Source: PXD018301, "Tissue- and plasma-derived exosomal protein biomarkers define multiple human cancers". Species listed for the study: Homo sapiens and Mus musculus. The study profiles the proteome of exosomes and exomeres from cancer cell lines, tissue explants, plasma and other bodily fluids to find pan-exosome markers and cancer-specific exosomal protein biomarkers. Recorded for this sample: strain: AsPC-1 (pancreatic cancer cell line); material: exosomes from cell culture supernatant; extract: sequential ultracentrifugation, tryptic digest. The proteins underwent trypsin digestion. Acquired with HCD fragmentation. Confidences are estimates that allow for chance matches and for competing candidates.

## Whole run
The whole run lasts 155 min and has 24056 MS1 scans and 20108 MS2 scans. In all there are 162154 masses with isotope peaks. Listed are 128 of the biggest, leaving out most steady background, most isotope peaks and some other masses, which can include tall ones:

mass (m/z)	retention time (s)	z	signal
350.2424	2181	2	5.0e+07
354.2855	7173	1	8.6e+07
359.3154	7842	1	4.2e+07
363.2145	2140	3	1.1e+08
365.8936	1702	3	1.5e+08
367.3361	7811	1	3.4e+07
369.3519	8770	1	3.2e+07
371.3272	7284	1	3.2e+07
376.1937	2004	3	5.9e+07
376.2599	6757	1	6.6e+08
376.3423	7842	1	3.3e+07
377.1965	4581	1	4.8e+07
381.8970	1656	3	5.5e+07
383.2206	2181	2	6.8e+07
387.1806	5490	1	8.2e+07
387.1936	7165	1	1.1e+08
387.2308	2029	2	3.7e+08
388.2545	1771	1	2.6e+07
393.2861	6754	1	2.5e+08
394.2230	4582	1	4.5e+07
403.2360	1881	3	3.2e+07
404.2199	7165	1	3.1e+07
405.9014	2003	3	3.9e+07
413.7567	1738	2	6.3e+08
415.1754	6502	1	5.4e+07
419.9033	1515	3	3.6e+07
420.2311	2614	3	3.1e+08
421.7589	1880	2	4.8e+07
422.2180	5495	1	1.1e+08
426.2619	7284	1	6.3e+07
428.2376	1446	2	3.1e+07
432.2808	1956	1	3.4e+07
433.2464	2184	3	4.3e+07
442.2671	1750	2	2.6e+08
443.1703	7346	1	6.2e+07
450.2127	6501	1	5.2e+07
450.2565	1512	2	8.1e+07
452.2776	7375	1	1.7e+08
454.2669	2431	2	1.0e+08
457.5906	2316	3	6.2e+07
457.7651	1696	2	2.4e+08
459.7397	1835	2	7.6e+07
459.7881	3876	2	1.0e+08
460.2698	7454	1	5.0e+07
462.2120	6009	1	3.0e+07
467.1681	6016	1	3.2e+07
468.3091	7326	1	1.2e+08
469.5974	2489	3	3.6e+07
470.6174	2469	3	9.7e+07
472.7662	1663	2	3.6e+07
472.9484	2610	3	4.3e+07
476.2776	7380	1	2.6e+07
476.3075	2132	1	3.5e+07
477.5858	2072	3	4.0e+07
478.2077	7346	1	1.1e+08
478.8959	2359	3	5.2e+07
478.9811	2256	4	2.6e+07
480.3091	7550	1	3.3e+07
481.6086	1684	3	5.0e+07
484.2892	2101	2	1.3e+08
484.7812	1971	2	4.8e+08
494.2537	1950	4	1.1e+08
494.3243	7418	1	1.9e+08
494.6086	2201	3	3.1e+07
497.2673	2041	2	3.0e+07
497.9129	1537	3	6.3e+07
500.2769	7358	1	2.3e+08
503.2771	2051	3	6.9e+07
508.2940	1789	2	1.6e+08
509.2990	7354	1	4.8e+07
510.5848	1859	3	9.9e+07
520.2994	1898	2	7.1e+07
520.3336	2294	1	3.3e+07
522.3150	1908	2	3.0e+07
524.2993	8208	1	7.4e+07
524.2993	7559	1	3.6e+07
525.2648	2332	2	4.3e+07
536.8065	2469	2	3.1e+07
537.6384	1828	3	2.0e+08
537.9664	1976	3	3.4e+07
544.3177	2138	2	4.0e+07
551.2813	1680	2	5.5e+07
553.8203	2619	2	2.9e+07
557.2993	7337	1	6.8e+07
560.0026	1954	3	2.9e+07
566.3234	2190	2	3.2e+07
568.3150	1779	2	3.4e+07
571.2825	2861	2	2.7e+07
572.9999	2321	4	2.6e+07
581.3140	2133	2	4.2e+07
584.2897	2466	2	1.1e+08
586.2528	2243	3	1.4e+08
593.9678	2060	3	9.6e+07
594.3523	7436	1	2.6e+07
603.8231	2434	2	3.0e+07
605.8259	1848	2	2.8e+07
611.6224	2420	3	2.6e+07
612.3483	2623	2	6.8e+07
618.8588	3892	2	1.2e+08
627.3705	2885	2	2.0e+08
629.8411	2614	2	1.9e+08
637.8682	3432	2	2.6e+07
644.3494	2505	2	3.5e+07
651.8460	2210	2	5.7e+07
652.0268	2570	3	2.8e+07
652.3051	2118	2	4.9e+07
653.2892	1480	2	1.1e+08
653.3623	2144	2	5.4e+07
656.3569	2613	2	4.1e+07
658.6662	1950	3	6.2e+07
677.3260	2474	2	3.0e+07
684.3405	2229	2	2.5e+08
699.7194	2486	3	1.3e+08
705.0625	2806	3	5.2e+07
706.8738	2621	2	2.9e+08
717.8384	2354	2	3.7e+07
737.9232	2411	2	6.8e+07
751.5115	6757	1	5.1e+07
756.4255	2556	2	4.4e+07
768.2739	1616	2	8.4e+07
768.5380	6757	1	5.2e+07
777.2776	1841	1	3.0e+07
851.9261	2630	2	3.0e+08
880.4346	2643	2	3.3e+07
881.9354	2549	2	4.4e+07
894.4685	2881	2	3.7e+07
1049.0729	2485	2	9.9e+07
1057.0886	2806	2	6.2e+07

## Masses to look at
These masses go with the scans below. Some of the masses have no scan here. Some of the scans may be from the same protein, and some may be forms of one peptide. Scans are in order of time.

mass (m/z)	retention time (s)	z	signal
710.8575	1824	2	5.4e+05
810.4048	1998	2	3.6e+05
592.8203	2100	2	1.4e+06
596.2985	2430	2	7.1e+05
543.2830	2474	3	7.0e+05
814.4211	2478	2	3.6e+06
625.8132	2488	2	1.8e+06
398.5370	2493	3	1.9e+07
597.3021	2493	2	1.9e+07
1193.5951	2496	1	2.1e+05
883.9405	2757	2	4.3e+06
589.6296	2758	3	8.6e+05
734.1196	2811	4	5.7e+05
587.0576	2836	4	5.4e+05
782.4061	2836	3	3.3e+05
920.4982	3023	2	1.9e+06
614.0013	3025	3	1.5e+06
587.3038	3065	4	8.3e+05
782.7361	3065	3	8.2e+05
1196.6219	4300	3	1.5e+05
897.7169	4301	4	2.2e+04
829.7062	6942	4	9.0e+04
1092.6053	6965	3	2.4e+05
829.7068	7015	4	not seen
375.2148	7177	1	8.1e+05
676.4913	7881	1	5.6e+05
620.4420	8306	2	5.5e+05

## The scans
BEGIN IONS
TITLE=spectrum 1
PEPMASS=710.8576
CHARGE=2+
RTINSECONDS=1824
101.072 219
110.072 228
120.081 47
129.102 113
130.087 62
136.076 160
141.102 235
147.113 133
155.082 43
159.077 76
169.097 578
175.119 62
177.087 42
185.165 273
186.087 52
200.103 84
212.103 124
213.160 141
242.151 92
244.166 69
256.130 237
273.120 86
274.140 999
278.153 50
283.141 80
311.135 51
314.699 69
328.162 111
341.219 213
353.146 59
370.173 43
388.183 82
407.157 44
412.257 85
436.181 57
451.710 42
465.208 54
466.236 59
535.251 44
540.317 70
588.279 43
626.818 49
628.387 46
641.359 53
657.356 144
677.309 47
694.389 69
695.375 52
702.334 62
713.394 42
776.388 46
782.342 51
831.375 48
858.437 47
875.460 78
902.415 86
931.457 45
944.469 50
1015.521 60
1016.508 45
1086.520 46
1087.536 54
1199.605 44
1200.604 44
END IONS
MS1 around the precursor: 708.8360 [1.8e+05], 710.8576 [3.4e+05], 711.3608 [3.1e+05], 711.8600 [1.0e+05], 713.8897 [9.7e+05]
Fragment assignments:
177.087	y2+
274.140	y3+
388.183	y4+
213.160	b2+
341.219	b3+
412.257	b4+
540.317	b5+
641.359	b6+
875.460	b8+
159.077	y2-H2O+
256.130	y3-H2O+
370.173	y4-H2O+
694.389	b7-H2O+
695.375	b7-NH3+
858.437	b8-NH3+
1015.521	b10-H2O+
1016.508	b10-NH3+
185.165	a2+
141.102	int PA-CO
169.097	int PA
186.087	int AN
200.103	int QA
212.103	int NP
242.151	int IQ
273.120	int SAN
283.141	int ANP
328.162	int QAQ
436.181	int YSAN
101.072	immonium Q
136.076	immonium Y
Plausible peptides: {"VIQAQTAYSANPAS": "99%"}
From: Syntenin-1 (Sdcbp, O08992, Mus musculus)

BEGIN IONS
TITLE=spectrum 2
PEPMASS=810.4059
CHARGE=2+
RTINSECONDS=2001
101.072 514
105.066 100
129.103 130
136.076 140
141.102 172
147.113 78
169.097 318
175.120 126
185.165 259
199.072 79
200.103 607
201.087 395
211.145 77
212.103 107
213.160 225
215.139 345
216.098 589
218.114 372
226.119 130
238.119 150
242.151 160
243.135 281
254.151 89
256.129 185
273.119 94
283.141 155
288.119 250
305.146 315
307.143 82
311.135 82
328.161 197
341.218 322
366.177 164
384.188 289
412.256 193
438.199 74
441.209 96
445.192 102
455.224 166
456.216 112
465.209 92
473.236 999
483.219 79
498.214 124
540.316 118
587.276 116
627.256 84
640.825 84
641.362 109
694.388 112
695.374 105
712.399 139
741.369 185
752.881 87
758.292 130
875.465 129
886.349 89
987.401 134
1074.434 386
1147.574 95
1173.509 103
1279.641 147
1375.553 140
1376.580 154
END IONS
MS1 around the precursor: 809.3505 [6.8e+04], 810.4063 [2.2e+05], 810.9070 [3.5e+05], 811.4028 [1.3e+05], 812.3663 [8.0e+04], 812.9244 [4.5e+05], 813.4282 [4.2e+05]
Against scan 1, the neutral mass is about 199.10 Da heavier. Recurring here: that scan's b2+, b3+, b4+, b5+, b6+ and b8+. Moved by the same mass: that scan's y3+ to 473.236 (y5+ here), y4+ to 587.276 (y6+ here).
Fragment assignments:
218.114	y2+
305.146	y3+
473.236	y5+
587.276	y6+
213.160	b2+
341.218	b3+
412.256	b4+
540.316	b5+
641.362	b6+
712.399	b7+
875.465	b8+
1147.574	b11+
200.103	y2-H2O+
201.087	y2-NH3+
288.119	y3-NH3+
455.224	y5-H2O+
694.388	b7-H2O+
695.374	b7-NH3+
185.165	a2+
238.119	int PAS-H2O
256.129	int PAS
273.119	int SAN
283.141	int ANP
328.161	int QAQ
384.188	int PASQ
101.072	immonium Q
136.076	immonium Y
Plausible peptides: {"VIQAQTAYSANPASQA": "99%"}
From: Syntenin-1 (Sdcbp, O08992, Mus musculus)

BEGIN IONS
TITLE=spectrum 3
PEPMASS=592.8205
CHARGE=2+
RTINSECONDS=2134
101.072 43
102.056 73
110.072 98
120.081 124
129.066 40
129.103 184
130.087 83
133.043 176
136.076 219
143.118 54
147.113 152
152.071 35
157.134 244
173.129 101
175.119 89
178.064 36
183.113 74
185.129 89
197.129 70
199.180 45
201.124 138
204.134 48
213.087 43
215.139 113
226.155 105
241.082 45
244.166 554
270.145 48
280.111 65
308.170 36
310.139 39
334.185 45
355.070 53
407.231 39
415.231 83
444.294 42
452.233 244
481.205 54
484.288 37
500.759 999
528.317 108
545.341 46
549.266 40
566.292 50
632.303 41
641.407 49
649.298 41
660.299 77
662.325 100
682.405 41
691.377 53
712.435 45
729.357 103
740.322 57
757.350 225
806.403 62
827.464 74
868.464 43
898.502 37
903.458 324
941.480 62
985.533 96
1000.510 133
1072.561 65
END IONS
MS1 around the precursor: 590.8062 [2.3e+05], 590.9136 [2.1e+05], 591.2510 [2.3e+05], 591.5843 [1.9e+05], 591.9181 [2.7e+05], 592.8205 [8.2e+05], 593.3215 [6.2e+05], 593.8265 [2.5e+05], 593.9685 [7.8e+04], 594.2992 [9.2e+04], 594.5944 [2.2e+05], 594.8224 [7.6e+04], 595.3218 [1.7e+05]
Fragment assignments:
147.113	y1+
244.166	y2+
407.231	y3+
691.377	y6+
806.403	y7+
903.458	y8+
452.233	y8++
1000.510	y9+
500.759	y9++
185.129	b2+
941.480	b9+
129.103	y1-H2O+
130.087	y1-NH3+
226.155	y2-H2O+
157.134	a2+
213.087	int PD
310.139	int PPD
481.205	int PPDGN
660.299	int PDGNLY
136.076	immonium Y
Plausible peptides: {"ALPPDGNLYPK": "99%"}
From: Syntenin-1 (Sdcbp, O08992, Mus musculus)

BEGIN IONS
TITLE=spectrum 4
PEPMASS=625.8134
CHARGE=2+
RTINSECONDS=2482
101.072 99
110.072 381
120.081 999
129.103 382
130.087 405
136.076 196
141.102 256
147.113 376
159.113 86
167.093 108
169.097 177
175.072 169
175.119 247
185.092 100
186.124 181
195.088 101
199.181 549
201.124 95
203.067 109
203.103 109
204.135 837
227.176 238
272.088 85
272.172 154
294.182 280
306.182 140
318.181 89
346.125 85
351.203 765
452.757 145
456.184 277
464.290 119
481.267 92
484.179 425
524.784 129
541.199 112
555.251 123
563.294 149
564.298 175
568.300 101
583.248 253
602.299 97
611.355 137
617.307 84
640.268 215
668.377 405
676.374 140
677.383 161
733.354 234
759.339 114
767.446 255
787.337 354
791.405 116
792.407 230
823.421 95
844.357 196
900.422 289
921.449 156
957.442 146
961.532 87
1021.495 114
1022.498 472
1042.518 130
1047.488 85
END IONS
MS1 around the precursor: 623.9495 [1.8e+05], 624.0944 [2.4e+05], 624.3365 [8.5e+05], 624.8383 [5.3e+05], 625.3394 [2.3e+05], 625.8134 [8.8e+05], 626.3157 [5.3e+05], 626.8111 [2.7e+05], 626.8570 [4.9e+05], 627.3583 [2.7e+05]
Fragment assignments: none
Plausible peptides: unidentified

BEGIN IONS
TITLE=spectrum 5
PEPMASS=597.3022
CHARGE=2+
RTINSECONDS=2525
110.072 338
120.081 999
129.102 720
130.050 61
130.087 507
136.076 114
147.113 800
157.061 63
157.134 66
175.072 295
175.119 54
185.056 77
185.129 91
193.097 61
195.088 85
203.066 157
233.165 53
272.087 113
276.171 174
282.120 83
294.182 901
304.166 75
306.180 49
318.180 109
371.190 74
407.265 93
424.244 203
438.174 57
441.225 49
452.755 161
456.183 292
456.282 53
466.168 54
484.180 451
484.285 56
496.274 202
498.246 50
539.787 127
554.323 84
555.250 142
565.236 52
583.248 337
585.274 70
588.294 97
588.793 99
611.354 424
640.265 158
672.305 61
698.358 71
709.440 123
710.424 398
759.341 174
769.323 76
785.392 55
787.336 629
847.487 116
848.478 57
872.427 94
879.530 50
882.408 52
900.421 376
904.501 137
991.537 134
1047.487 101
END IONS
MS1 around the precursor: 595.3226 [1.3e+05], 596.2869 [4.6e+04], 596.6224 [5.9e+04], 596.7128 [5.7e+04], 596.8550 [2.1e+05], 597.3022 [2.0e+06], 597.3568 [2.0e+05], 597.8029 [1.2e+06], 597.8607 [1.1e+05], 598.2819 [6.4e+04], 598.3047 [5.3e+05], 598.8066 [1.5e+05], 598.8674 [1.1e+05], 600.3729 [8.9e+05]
Fragment assignments:
147.113	y1+
294.182	y2+
407.265	y3+
611.354	y5+
306.180	y5++
710.424	y6+
847.487	y7+
424.244	y7++
904.501	y8+
452.755	y8++
991.537	y9+
496.274	y9++
539.787	y10++
203.066	b2+
484.180	b5+
583.248	b6+
640.265	b7+
787.336	b8+
900.421	b9+
1047.487	b10+
129.102	y1-H2O+
130.087	y1-NH3+
276.171	y2-H2O+
185.056	b2-H2O+
272.087	b3-H2O+
466.168	b5-H2O+
565.236	b6-H2O+
769.323	b8-H2O+
882.408	b9-H2O+
175.072	a2+
456.183	a5+
555.250	a6+
759.341	a8+
872.427	a9+
588.294	precursor-H2O++
588.793	precursor-NH3++
195.088	int GH
282.120	int SGH
304.166	int VGF
318.180	int GFI
441.225	int HVGF
110.072	immonium H
120.081	immonium F
Plausible peptides: {"DSSGHVGFIFK": "99%"}
From: Syntenin-1 (Sdcbp, O08992, Mus musculus)

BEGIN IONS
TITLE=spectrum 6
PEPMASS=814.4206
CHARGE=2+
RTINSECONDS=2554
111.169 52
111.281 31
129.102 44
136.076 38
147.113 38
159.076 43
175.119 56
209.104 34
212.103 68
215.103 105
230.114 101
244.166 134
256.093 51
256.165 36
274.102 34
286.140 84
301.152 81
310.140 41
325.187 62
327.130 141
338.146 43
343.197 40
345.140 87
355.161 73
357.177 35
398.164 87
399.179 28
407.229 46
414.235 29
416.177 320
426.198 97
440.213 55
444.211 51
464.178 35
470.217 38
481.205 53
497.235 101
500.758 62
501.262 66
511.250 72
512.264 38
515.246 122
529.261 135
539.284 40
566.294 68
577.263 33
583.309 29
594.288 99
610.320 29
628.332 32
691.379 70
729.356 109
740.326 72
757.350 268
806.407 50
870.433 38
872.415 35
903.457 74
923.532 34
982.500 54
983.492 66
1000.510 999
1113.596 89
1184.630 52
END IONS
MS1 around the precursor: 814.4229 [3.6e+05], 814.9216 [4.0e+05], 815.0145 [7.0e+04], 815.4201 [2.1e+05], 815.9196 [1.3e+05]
Compared with scan 3, the neutral mass is about 443.20 Da heavier. The peaks in common include scan 3's y1+, y2+, y3+, y6+, y7+, y8+, y9+ and y9++. Moved by the same mass: that scan's b2+ to 628.332 (b7+ here).
Fragment assignments:
147.113	y1+
244.166	y2+
407.229	y3+
691.379	y6+
806.407	y7+
903.457	y8+
1000.510	y9+
500.758	y9++
1113.596	y10+
1184.630	y11+
215.103	b2+
286.140	b3+
444.211	b5+
515.246	b6+
628.332	b7+
129.102	y1-H2O+
982.500	y9-H2O+
983.492	y9-NH3+
355.161	b4-H2O+
426.198	b5-H2O+
497.235	b6-H2O+
610.320	b7-H2O+
159.076	int AS
212.103	int ASA-H2O
230.114	int ASA
256.093	int DAS-H2O
256.165	int AAL
274.102	int DAS
301.152	int ASAA
310.140	int PPD
343.197	int SAAL
345.140	int DASA
481.205	int PPDGN
594.288	int PPDGNL
136.076	immonium Y
501.262	y9++ 13C
Plausible peptides: {"VDASAALPPDGNLYPK": "99%"}
From: Syntenin-1 (Sdcbp, O08992, Mus musculus)

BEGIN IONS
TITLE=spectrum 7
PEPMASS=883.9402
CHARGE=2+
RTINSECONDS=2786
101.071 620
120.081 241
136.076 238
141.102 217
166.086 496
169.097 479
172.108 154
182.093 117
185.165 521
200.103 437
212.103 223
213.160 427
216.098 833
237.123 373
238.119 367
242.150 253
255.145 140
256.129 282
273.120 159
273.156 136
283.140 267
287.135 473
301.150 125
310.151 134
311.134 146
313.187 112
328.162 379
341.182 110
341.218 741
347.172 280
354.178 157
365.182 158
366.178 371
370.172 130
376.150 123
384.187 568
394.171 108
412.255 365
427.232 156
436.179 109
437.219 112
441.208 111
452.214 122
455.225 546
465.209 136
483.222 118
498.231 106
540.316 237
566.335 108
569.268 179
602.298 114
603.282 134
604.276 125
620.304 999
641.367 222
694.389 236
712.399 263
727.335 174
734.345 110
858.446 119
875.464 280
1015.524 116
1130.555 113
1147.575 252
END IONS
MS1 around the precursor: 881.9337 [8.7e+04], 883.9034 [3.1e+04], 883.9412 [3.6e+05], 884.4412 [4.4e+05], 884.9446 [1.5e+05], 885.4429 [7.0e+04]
Against scan 2, this peptide measures about 147.07 Da heavier. The peaks in common include scan 2's b2+, b3+, b4+, b5+, b6+, b7+, b8+ and b11+. Moved by the same mass: scan 2's y2+ to 365.182 (y3+ here), y3+ to 452.214 (y4+ here), y5+ to 620.304 (y6+ here), y6+ to 734.345 (y7+ here).
Fragment assignments:
166.086	y1+
237.123	y2+
365.182	y3+
452.214	y4+
620.304	y6+
734.345	y7+
213.160	b2+
341.218	b3+
412.255	b4+
540.316	b5+
641.367	b6+
712.399	b7+
875.464	b8+
1147.575	b11+
347.172	y3-H2O+
602.298	y6-H2O+
603.282	y6-NH3+
694.389	b7-H2O+
1015.524	b10-H2O+
1130.555	b11-NH3+
185.165	a2+
141.102	int PA-CO
169.097	int PA
172.108	int QA-CO
200.103	int QA
212.103	int NP
216.098	int SQ
238.119	int PAS-H2O
242.150	int IQ
256.129	int PAS
273.120	int SAN
283.140	int ANP
287.135	int ASQ
301.150	int AQT
313.187	int IQA
328.162	int QAQ
354.178	int ANPA
370.172	int SANP
384.187	int PASQ
455.225	int PASQA
101.071	immonium Q
120.081	immonium F
136.076	immonium Y
Plausible peptides: {"VIQAQTAYSANPASQAF": "99%"}
From: Syntenin-1 (Sdcbp, O08992, Mus musculus)

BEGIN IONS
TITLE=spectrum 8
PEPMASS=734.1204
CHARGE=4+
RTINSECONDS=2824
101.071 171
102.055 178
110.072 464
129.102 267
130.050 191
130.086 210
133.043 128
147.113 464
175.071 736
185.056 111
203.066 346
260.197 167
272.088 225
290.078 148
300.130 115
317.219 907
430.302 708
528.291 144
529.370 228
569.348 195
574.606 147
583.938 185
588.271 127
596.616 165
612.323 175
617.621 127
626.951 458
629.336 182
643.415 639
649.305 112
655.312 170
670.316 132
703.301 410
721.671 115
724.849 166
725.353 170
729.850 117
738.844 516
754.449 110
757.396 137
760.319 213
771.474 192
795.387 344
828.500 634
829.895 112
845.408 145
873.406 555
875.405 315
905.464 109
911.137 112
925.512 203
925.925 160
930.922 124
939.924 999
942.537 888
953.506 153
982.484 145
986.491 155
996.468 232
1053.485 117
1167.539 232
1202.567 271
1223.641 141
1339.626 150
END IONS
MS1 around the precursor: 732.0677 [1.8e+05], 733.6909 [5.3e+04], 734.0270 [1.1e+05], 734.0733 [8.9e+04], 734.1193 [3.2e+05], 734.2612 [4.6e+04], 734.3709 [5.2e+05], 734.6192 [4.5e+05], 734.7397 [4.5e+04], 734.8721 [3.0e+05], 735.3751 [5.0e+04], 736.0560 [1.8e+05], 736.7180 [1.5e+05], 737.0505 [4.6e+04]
Fragment assignments:
147.113	y1+
260.197	y2+
317.219	y3+
430.302	y4+
529.370	y5+
643.415	y6+
771.474	y7+
828.500	y8+
942.537	y9+
911.137	y25+++
203.066	b2+
588.271	b6+
703.301	b7+
760.319	b8+
873.406	b9+
986.491	b10+
1202.567	b12+
1339.626	b13+
670.316	b13++
738.844	b14++
795.387	b15++
875.405	b16++
583.938	b16+++
939.924	b17++
626.951	b17+++
996.468	b18++
1053.485	b19++
721.671	b20+++
129.102	y1-H2O+
130.086	y1-NH3+
754.449	y7-NH3+
925.512	y9-NH3+
185.056	b2-H2O+
272.088	b3-H2O+
930.922	b17-H2O++
175.071	a2+
845.408	a9+
290.078	int C(+57.02)E
300.130	int NGQ
101.071	immonium Q
102.055	immonium E
110.072	immonium H
133.043	immonium C(cam)
Plausible peptides: {"DSSAARN(+0.98)GLLTDHHIC(+57.02)EINGQNVIGLK": "98%"}
From: Syntenin-1 (Sdcbp, O08992, Mus musculus)

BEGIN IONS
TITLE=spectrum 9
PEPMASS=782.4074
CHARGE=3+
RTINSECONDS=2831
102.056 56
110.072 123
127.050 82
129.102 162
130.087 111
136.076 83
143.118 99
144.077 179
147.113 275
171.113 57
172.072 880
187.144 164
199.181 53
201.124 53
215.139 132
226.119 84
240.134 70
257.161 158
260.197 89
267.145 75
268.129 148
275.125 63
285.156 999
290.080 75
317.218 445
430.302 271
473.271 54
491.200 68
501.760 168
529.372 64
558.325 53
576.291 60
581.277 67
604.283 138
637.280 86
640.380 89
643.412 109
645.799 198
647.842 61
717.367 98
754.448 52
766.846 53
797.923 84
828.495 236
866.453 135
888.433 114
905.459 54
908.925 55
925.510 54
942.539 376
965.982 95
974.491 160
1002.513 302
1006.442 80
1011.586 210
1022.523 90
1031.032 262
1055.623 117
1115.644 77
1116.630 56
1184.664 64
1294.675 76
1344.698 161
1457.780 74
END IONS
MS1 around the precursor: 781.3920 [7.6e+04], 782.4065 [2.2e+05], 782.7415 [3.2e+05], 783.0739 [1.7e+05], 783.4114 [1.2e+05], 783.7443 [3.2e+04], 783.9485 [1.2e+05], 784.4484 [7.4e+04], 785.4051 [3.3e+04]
Relative to scan 8, the neutral mass is about 588.25 Da lighter. Recurring here: that scan's y1+, y2+, y3+, y4+, y5+, y6+, y8+ and y9+. Moved by the same mass, divided by the ion's charge: scan 8's b8+ to 172.072 (b2+ here), b9+ to 285.156 (b3+ here), b16++ to 581.277 (b10++ here), b17++ to 645.799 (b11++ here).
Fragment assignments:
147.113	y1+
260.197	y2+
317.218	y3+
430.302	y4+
529.372	y5+
643.412	y6+
828.495	y8+
942.539	y9+
1055.623	y10+
1184.664	y11+
1344.698	y12+
1457.780	y13+
797.923	y14++
866.453	y15++
974.491	y17++
1031.032	y18++
172.072	b2+
285.156	b3+
888.433	b8+
581.277	b10++
645.799	b11++
908.925	b16++
129.102	y1-H2O+
130.087	y1-NH3+
754.448	y7-NH3+
925.510	y9-NH3+
965.982	y17-NH3++
1022.523	y18-NH3++
267.145	b3-H2O+
268.129	b3-NH3+
637.280	b11-NH3++
144.077	a2+
257.161	a3+
143.118	int GL-CO
171.113	int GL
187.144	int LT-CO
215.139	int LT
275.125	int HH
290.080	int C(+57.02)E
491.200	int TDHH
102.056	immonium E
110.072	immonium H
Plausible peptides: {"NGLLTDHHIC(+57.02)EINGQNVIGLK": "99%"}
From: Syntenin-1 (Sdcbp, O08992, Mus musculus)

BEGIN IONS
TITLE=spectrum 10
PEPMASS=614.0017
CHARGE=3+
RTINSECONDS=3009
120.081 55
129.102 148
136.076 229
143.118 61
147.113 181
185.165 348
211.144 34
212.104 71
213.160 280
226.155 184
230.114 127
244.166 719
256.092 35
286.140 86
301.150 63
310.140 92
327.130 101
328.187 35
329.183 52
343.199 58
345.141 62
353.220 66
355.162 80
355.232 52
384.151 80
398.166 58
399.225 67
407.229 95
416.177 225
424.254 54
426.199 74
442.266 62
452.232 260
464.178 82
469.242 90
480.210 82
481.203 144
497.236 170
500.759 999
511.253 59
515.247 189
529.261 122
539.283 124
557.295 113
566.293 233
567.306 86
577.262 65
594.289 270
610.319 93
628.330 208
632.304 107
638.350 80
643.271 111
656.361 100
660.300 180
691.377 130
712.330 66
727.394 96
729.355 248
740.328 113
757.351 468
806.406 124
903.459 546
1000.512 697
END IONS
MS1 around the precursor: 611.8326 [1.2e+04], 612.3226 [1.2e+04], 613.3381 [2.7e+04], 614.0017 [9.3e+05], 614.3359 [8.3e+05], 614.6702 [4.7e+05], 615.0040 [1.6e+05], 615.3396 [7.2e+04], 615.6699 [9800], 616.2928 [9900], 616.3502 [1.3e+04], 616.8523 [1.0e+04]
Compared with scan 6, this peptide measures about 212.16 Da heavier. Recurring here: that scan's y1+, y2+, y3+, y6+, y7+, y8+, y9+ and y9++. Shifted by that mass: scan 6's b5+ to 656.361 (b7+ here), b6+ to 727.394 (b8+ here).
Fragment assignments:
147.113	y1+
244.166	y2+
407.229	y3+
691.377	y6+
806.406	y7+
903.459	y8+
452.232	y8++
1000.512	y9+
500.759	y9++
557.295	y10++
628.330	y12++
213.160	b2+
656.361	b7+
727.394	b8+
129.102	y1-H2O+
226.155	y2-H2O+
638.350	b7-H2O+
185.165	a2+
211.144	int LP
212.104	int ASA-H2O
230.114	int ASA
286.140	int VDA
301.150	int ASAA
310.140	int PPD
328.187	int LVD
343.199	int SAAL
345.141	int DASA
353.220	int AALP
384.151	int PDGN
399.225	int LVDA
481.203	int PPDGN
497.236	int PDGNL
594.289	int PPDGNL
660.300	int PDGNLY
136.076	immonium Y
Plausible peptides: {"VLVDASAALPPDGNLYPK": "99%"}
From: Syntenin-1 (Sdcbp, O08992, Mus musculus)

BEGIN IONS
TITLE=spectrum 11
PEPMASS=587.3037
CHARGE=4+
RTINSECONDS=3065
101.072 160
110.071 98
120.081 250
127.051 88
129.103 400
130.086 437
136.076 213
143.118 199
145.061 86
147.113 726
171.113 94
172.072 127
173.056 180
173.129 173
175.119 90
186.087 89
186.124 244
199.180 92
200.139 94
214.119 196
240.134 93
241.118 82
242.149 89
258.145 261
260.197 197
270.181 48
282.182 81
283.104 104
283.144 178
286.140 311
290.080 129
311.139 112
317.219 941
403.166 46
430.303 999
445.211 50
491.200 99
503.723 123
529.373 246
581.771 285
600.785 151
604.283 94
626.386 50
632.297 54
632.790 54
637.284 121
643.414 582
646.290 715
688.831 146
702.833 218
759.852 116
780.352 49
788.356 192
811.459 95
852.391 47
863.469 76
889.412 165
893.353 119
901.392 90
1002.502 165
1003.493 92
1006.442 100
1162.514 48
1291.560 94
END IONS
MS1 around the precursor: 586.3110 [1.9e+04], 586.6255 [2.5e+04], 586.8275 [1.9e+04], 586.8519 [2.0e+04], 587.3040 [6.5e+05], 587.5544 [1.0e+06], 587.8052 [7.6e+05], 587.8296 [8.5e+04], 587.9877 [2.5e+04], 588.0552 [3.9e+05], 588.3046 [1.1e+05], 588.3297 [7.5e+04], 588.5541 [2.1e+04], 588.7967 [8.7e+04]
Compared with scan 9, this peptide measures about 0.99 Da heavier. The peaks in common include that scan's y1+, y2+, y3+, y4+, y5+ and y6+. Moved by the same mass, divided by the ion's charge: that scan's b2+ to 173.056, b3+ to 286.140, b8+ to 889.412, b10++ to 581.771, b11++ to 646.290.
Fragment assignments:
147.113	y1+
260.197	y2+
317.219	y3+
430.303	y4+
529.373	y5+
643.414	y6+
173.056	b2+
286.140	b3+
889.412	b8+
445.211	b8++
1002.502	b9+
581.771	b10++
646.290	b11++
702.833	b12++
759.852	b13++
788.356	b14++
852.391	b15++
129.103	y1-H2O+
130.086	y1-NH3+
626.386	y6-NH3+
811.459	y8-NH3+
637.284	b11-H2O++
145.061	a2+
258.145	a3+
143.118	int GL-CO
171.113	int GL
172.072	int NG
186.087	int GQ
186.124	int NV-CO
214.119	int NV
270.181	int VIG
290.080	int C(+57.02)E
403.166	int IC(+57.02)E
491.200	int TDHH
101.072	immonium Q
110.071	immonium H
Plausible peptides: {"N(+0.98)GLLTDHHIC(+57.02)EINGQNVIGLK": "98%"}
From: Syntenin-1 (Sdcbp, O08992, Mus musculus)

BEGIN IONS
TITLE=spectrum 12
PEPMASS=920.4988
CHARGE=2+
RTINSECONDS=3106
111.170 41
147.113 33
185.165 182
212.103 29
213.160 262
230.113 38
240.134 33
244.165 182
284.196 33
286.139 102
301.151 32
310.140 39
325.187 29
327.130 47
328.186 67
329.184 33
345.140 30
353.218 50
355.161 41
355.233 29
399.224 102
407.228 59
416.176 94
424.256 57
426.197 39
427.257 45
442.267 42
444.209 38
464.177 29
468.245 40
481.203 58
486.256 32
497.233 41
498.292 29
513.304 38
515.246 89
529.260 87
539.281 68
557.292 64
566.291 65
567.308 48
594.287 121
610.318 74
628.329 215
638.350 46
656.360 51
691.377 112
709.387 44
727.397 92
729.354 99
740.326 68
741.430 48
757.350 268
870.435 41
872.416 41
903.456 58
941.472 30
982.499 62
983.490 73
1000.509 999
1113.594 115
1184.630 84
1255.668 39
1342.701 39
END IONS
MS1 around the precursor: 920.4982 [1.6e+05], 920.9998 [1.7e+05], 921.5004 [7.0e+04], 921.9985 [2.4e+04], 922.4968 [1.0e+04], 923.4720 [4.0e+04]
Same neutral mass as scan 10, in a different charge state, but 2 min later. Shared peaks include that scan's b7+, b8+, y1+, y2+, y3+, y6+, y8+ and y9+.
Fragment assignments:
147.113	y1+
244.165	y2+
407.228	y3+
691.377	y6+
903.456	y8+
1000.509	y9+
1113.594	y10+
1184.630	y11+
1255.668	y12+
1342.701	y13+
213.160	b2+
427.257	b4+
498.292	b5+
656.360	b7+
727.397	b8+
982.499	y9-H2O+
983.490	y9-NH3+
567.308	b6-H2O+
638.350	b7-H2O+
709.387	b8-H2O+
185.165	a2+
212.103	int ASA-H2O
230.113	int ASA
286.139	int VDA
301.151	int ASAA
310.140	int PPD
328.186	int LVD
345.140	int DASA
353.218	int AALP
399.224	int LVDA
481.203	int PPDGN
497.233	int PDGNL
594.287	int PPDGNL
Plausible peptides: {"VLVDASAALPPDGNLYPK": "99%"}
From: Syntenin-1 (Sdcbp, O08992, Mus musculus)

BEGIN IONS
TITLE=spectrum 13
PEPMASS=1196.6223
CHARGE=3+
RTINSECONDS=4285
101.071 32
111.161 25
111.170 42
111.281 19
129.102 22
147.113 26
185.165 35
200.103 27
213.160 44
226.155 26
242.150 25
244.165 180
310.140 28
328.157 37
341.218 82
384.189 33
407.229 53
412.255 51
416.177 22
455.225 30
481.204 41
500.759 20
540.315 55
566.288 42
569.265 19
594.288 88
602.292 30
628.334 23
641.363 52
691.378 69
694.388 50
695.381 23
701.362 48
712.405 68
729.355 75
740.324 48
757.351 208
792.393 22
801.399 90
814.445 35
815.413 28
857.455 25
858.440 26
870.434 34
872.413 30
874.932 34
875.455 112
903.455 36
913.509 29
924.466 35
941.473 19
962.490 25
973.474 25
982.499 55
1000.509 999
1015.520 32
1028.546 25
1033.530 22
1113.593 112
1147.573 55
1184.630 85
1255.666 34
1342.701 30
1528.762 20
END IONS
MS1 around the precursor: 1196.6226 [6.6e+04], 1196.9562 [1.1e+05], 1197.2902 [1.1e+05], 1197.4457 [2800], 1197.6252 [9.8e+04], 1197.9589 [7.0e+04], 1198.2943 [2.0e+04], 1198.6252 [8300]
Compared with scan 10, this peptide measures about 1747.86 Da heavier. Shared peaks include that scan's y1+, y2+, y3+, y6+, y8+, y9+, y9++ and y12++.
Fragment assignments:
147.113	y1+
244.165	y2+
407.229	y3+
691.378	y6+
903.455	y8+
1000.509	y9+
500.759	y9++
1113.593	y10+
1184.630	y11+
1255.666	y12+
628.334	y12++
1342.701	y13+
1528.762	y15+
213.160	b2+
341.218	b3+
412.255	b4+
540.315	b5+
641.363	b6+
712.405	b7+
875.455	b8+
962.490	b9+
1033.530	b10+
1147.573	b11+
129.102	y1-H2O+
226.155	y2-H2O+
982.499	y9-H2O+
694.388	b7-H2O+
857.455	b8-H2O+
858.440	b8-NH3+
1015.520	b10-H2O+
185.165	a2+
200.103	int QA
242.150	int IQ
310.140	int PPD
384.189	int PASQ
455.225	int PASQA
481.204	int PPDGN
594.288	int PPDGNL
602.292	int PASQAF
101.071	immonium Q
Plausible peptides: {"VIQAQTAYSANPASQAFVLVDASAALPPDGNLYPK": "99%"}
From: Syntenin-1 (Sdcbp, O08992, Mus musculus)

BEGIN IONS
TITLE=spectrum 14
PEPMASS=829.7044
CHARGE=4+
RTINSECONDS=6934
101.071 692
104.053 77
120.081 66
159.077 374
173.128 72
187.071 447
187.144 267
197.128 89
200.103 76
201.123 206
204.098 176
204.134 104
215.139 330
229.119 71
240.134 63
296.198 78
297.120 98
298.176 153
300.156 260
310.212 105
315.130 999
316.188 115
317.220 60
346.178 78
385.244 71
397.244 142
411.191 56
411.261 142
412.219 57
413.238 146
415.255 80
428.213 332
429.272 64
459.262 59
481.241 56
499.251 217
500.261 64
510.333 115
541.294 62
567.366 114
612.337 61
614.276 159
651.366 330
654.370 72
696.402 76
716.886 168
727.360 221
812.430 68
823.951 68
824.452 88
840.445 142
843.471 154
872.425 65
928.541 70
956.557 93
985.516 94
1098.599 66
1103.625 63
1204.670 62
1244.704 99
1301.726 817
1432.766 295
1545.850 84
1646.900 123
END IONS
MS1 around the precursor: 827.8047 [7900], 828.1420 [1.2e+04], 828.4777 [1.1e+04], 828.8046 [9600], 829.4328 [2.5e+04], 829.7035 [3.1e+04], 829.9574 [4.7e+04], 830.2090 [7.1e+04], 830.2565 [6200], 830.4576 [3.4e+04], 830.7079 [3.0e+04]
Fragment assignments: none
Plausible peptides: not identified

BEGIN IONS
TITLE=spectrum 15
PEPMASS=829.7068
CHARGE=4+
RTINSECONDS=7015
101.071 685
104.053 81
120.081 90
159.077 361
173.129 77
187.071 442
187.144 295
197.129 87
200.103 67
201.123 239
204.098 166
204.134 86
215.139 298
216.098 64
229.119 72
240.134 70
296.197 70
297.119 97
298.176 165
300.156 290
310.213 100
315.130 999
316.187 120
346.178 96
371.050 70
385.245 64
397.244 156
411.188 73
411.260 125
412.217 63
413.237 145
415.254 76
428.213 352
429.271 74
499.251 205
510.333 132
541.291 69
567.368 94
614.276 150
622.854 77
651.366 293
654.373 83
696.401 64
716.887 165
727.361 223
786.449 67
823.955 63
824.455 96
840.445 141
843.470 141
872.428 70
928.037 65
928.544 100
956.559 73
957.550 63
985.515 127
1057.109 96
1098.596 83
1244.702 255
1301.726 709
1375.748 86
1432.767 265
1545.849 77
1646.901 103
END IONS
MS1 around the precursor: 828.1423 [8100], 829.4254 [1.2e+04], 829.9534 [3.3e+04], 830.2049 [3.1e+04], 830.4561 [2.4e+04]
Fragment assignments:
204.134	y1+
696.401	y5+
843.470	y6+
956.559	y7+
1301.726	y10+
651.366	y10++
1432.767	y11+
716.887	y11++
1545.849	y12+
1646.901	y13+
823.955	y13++
187.071	b2+
315.130	b3+
428.213	b4+
499.251	b5+
614.276	b6+
727.361	b7+
840.445	b8+
413.237	y6-H2O++
297.119	b3-H2O+
411.188	b4-NH3+
159.077	a2+
173.129	int LS-CO
187.144	int TI-CO
197.129	int TI-H2O
200.103	int AQ
201.123	int LS
215.139	int TI
229.119	int DI
298.176	int TIT-H2O
300.156	int IAD
316.187	int TIT
346.178	int TIM
415.254	int ILST
429.271	int TITI
101.071	immonium Q
104.053	immonium M
120.081	immonium F
824.455	y13++ 13C
Plausible peptides: {"DAQIADILSTAGTVVTITIMPTFIFEHIIK(+57.02)": "40%", "DAQIADILSTAGTVVTITIMPTFIFEH(+57.02)IIK": "20%", "DAQIADILSTAGTVVTITIMPTFIFE(+57.02)HIIK": "10%"}
The site of the modification is ambiguous.
From: Syntenin-1 (Sdcbp, O08992, Mus musculus), if the peptide is right

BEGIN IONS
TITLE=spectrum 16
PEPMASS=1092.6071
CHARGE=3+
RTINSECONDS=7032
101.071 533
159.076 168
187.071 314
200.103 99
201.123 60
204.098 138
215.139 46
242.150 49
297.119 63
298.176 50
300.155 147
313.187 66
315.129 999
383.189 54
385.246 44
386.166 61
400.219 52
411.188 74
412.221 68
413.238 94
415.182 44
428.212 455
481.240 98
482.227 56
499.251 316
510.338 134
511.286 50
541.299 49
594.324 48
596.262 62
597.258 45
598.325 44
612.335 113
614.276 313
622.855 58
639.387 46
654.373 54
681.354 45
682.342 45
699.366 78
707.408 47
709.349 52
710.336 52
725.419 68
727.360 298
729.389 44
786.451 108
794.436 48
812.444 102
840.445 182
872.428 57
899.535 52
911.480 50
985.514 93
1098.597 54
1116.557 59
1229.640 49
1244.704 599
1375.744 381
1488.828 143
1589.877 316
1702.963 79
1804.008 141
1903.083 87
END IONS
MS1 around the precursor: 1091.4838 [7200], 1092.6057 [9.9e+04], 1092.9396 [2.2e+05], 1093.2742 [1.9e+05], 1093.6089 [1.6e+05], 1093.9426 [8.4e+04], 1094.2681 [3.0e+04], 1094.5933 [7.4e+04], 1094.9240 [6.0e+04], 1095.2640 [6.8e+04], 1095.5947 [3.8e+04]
Fragment assignments:
510.338	y4+
639.387	y5+
786.451	y6+
899.535	y7+
1244.704	y10+
622.855	y10++
187.071	b2+
315.129	b3+
428.212	b4+
499.251	b5+
614.276	b6+
727.360	b7+
840.445	b8+
794.436	y13-H2O++
297.119	b3-H2O+
411.188	b4-NH3+
481.240	b5-H2O+
482.227	b5-NH3+
596.262	b6-H2O+
709.349	b7-H2O+
710.336	b7-NH3+
159.076	a2+
400.219	a4+
699.366	a7+
812.444	a8+
200.103	int AQ
201.123	int LS
215.139	int TI
242.150	int QI
300.155	int IAD
313.187	int AQI
413.238	int IADI
101.071	immonium Q
Plausible peptides: {"DAQIADILSTAGTVVTITIM(+15.99)PTFIFEHIIK isolated at M+1": "90%"}
From: Syntenin-1 (Sdcbp, O08992, Mus musculus)

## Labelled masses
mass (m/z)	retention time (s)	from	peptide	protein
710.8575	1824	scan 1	VIQAQTAYSANPAS	Sdcbp
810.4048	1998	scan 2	VIQAQTAYSANPASQA	Sdcbp
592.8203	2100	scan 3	ALPPDGNLYPK	Sdcbp
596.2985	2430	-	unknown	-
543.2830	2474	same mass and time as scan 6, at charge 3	VDASAALPPDGNLYPK	Sdcbp
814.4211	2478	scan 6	VDASAALPPDGNLYPK	Sdcbp
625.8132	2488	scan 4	unknown	-
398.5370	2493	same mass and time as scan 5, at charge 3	DSSGHVGFIFK	Sdcbp
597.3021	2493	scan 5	DSSGHVGFIFK	Sdcbp
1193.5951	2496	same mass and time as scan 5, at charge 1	DSSGHVGFIFK	Sdcbp
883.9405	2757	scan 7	VIQAQTAYSANPASQAF	Sdcbp
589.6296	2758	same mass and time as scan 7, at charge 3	VIQAQTAYSANPASQAF	Sdcbp
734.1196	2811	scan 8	DSSAARN(+0.98)GLLTDHHIC(+57.02)EINGQNVIGLK	Sdcbp
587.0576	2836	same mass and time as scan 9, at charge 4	NGLLTDHHIC(+57.02)EINGQNVIGLK	Sdcbp
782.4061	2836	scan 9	NGLLTDHHIC(+57.02)EINGQNVIGLK	Sdcbp
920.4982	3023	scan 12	VLVDASAALPPDGNLYPK	Sdcbp
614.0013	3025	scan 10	VLVDASAALPPDGNLYPK	Sdcbp
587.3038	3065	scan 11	N(+0.98)GLLTDHHIC(+57.02)EINGQNVIGLK	Sdcbp
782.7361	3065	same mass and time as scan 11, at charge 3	N(+0.98)GLLTDHHIC(+57.02)EINGQNVIGLK	Sdcbp
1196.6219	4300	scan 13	VIQAQTAYSANPASQAFVLVDASAALPPDGNLYPK	Sdcbp
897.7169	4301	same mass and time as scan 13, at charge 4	VIQAQTAYSANPASQAFVLVDASAALPPDGNLYPK	Sdcbp
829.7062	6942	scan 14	unknown	-
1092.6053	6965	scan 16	DAQIADILSTAGTVVTITIM(+15.99)PTFIFEHIIK isolated at M+1	Sdcbp
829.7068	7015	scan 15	DAQIADILSTAGTVVTITIMPTFIFEHIIK(+57.02) (only a guess)	Sdcbp, if the peptide is right
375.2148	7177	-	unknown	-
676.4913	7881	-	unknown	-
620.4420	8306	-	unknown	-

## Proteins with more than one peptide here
- Scans 1, 2, 3, 5, 6, 7, 8, 9, 10, 11, 12, 13 and 16: 11 peptides of Syntenin-1 (Sdcbp, O08992, Mus musculus). These scans cover residues 15-49, 205-215 and 225-281 of its 299 residues. Scan 15 may belong here too.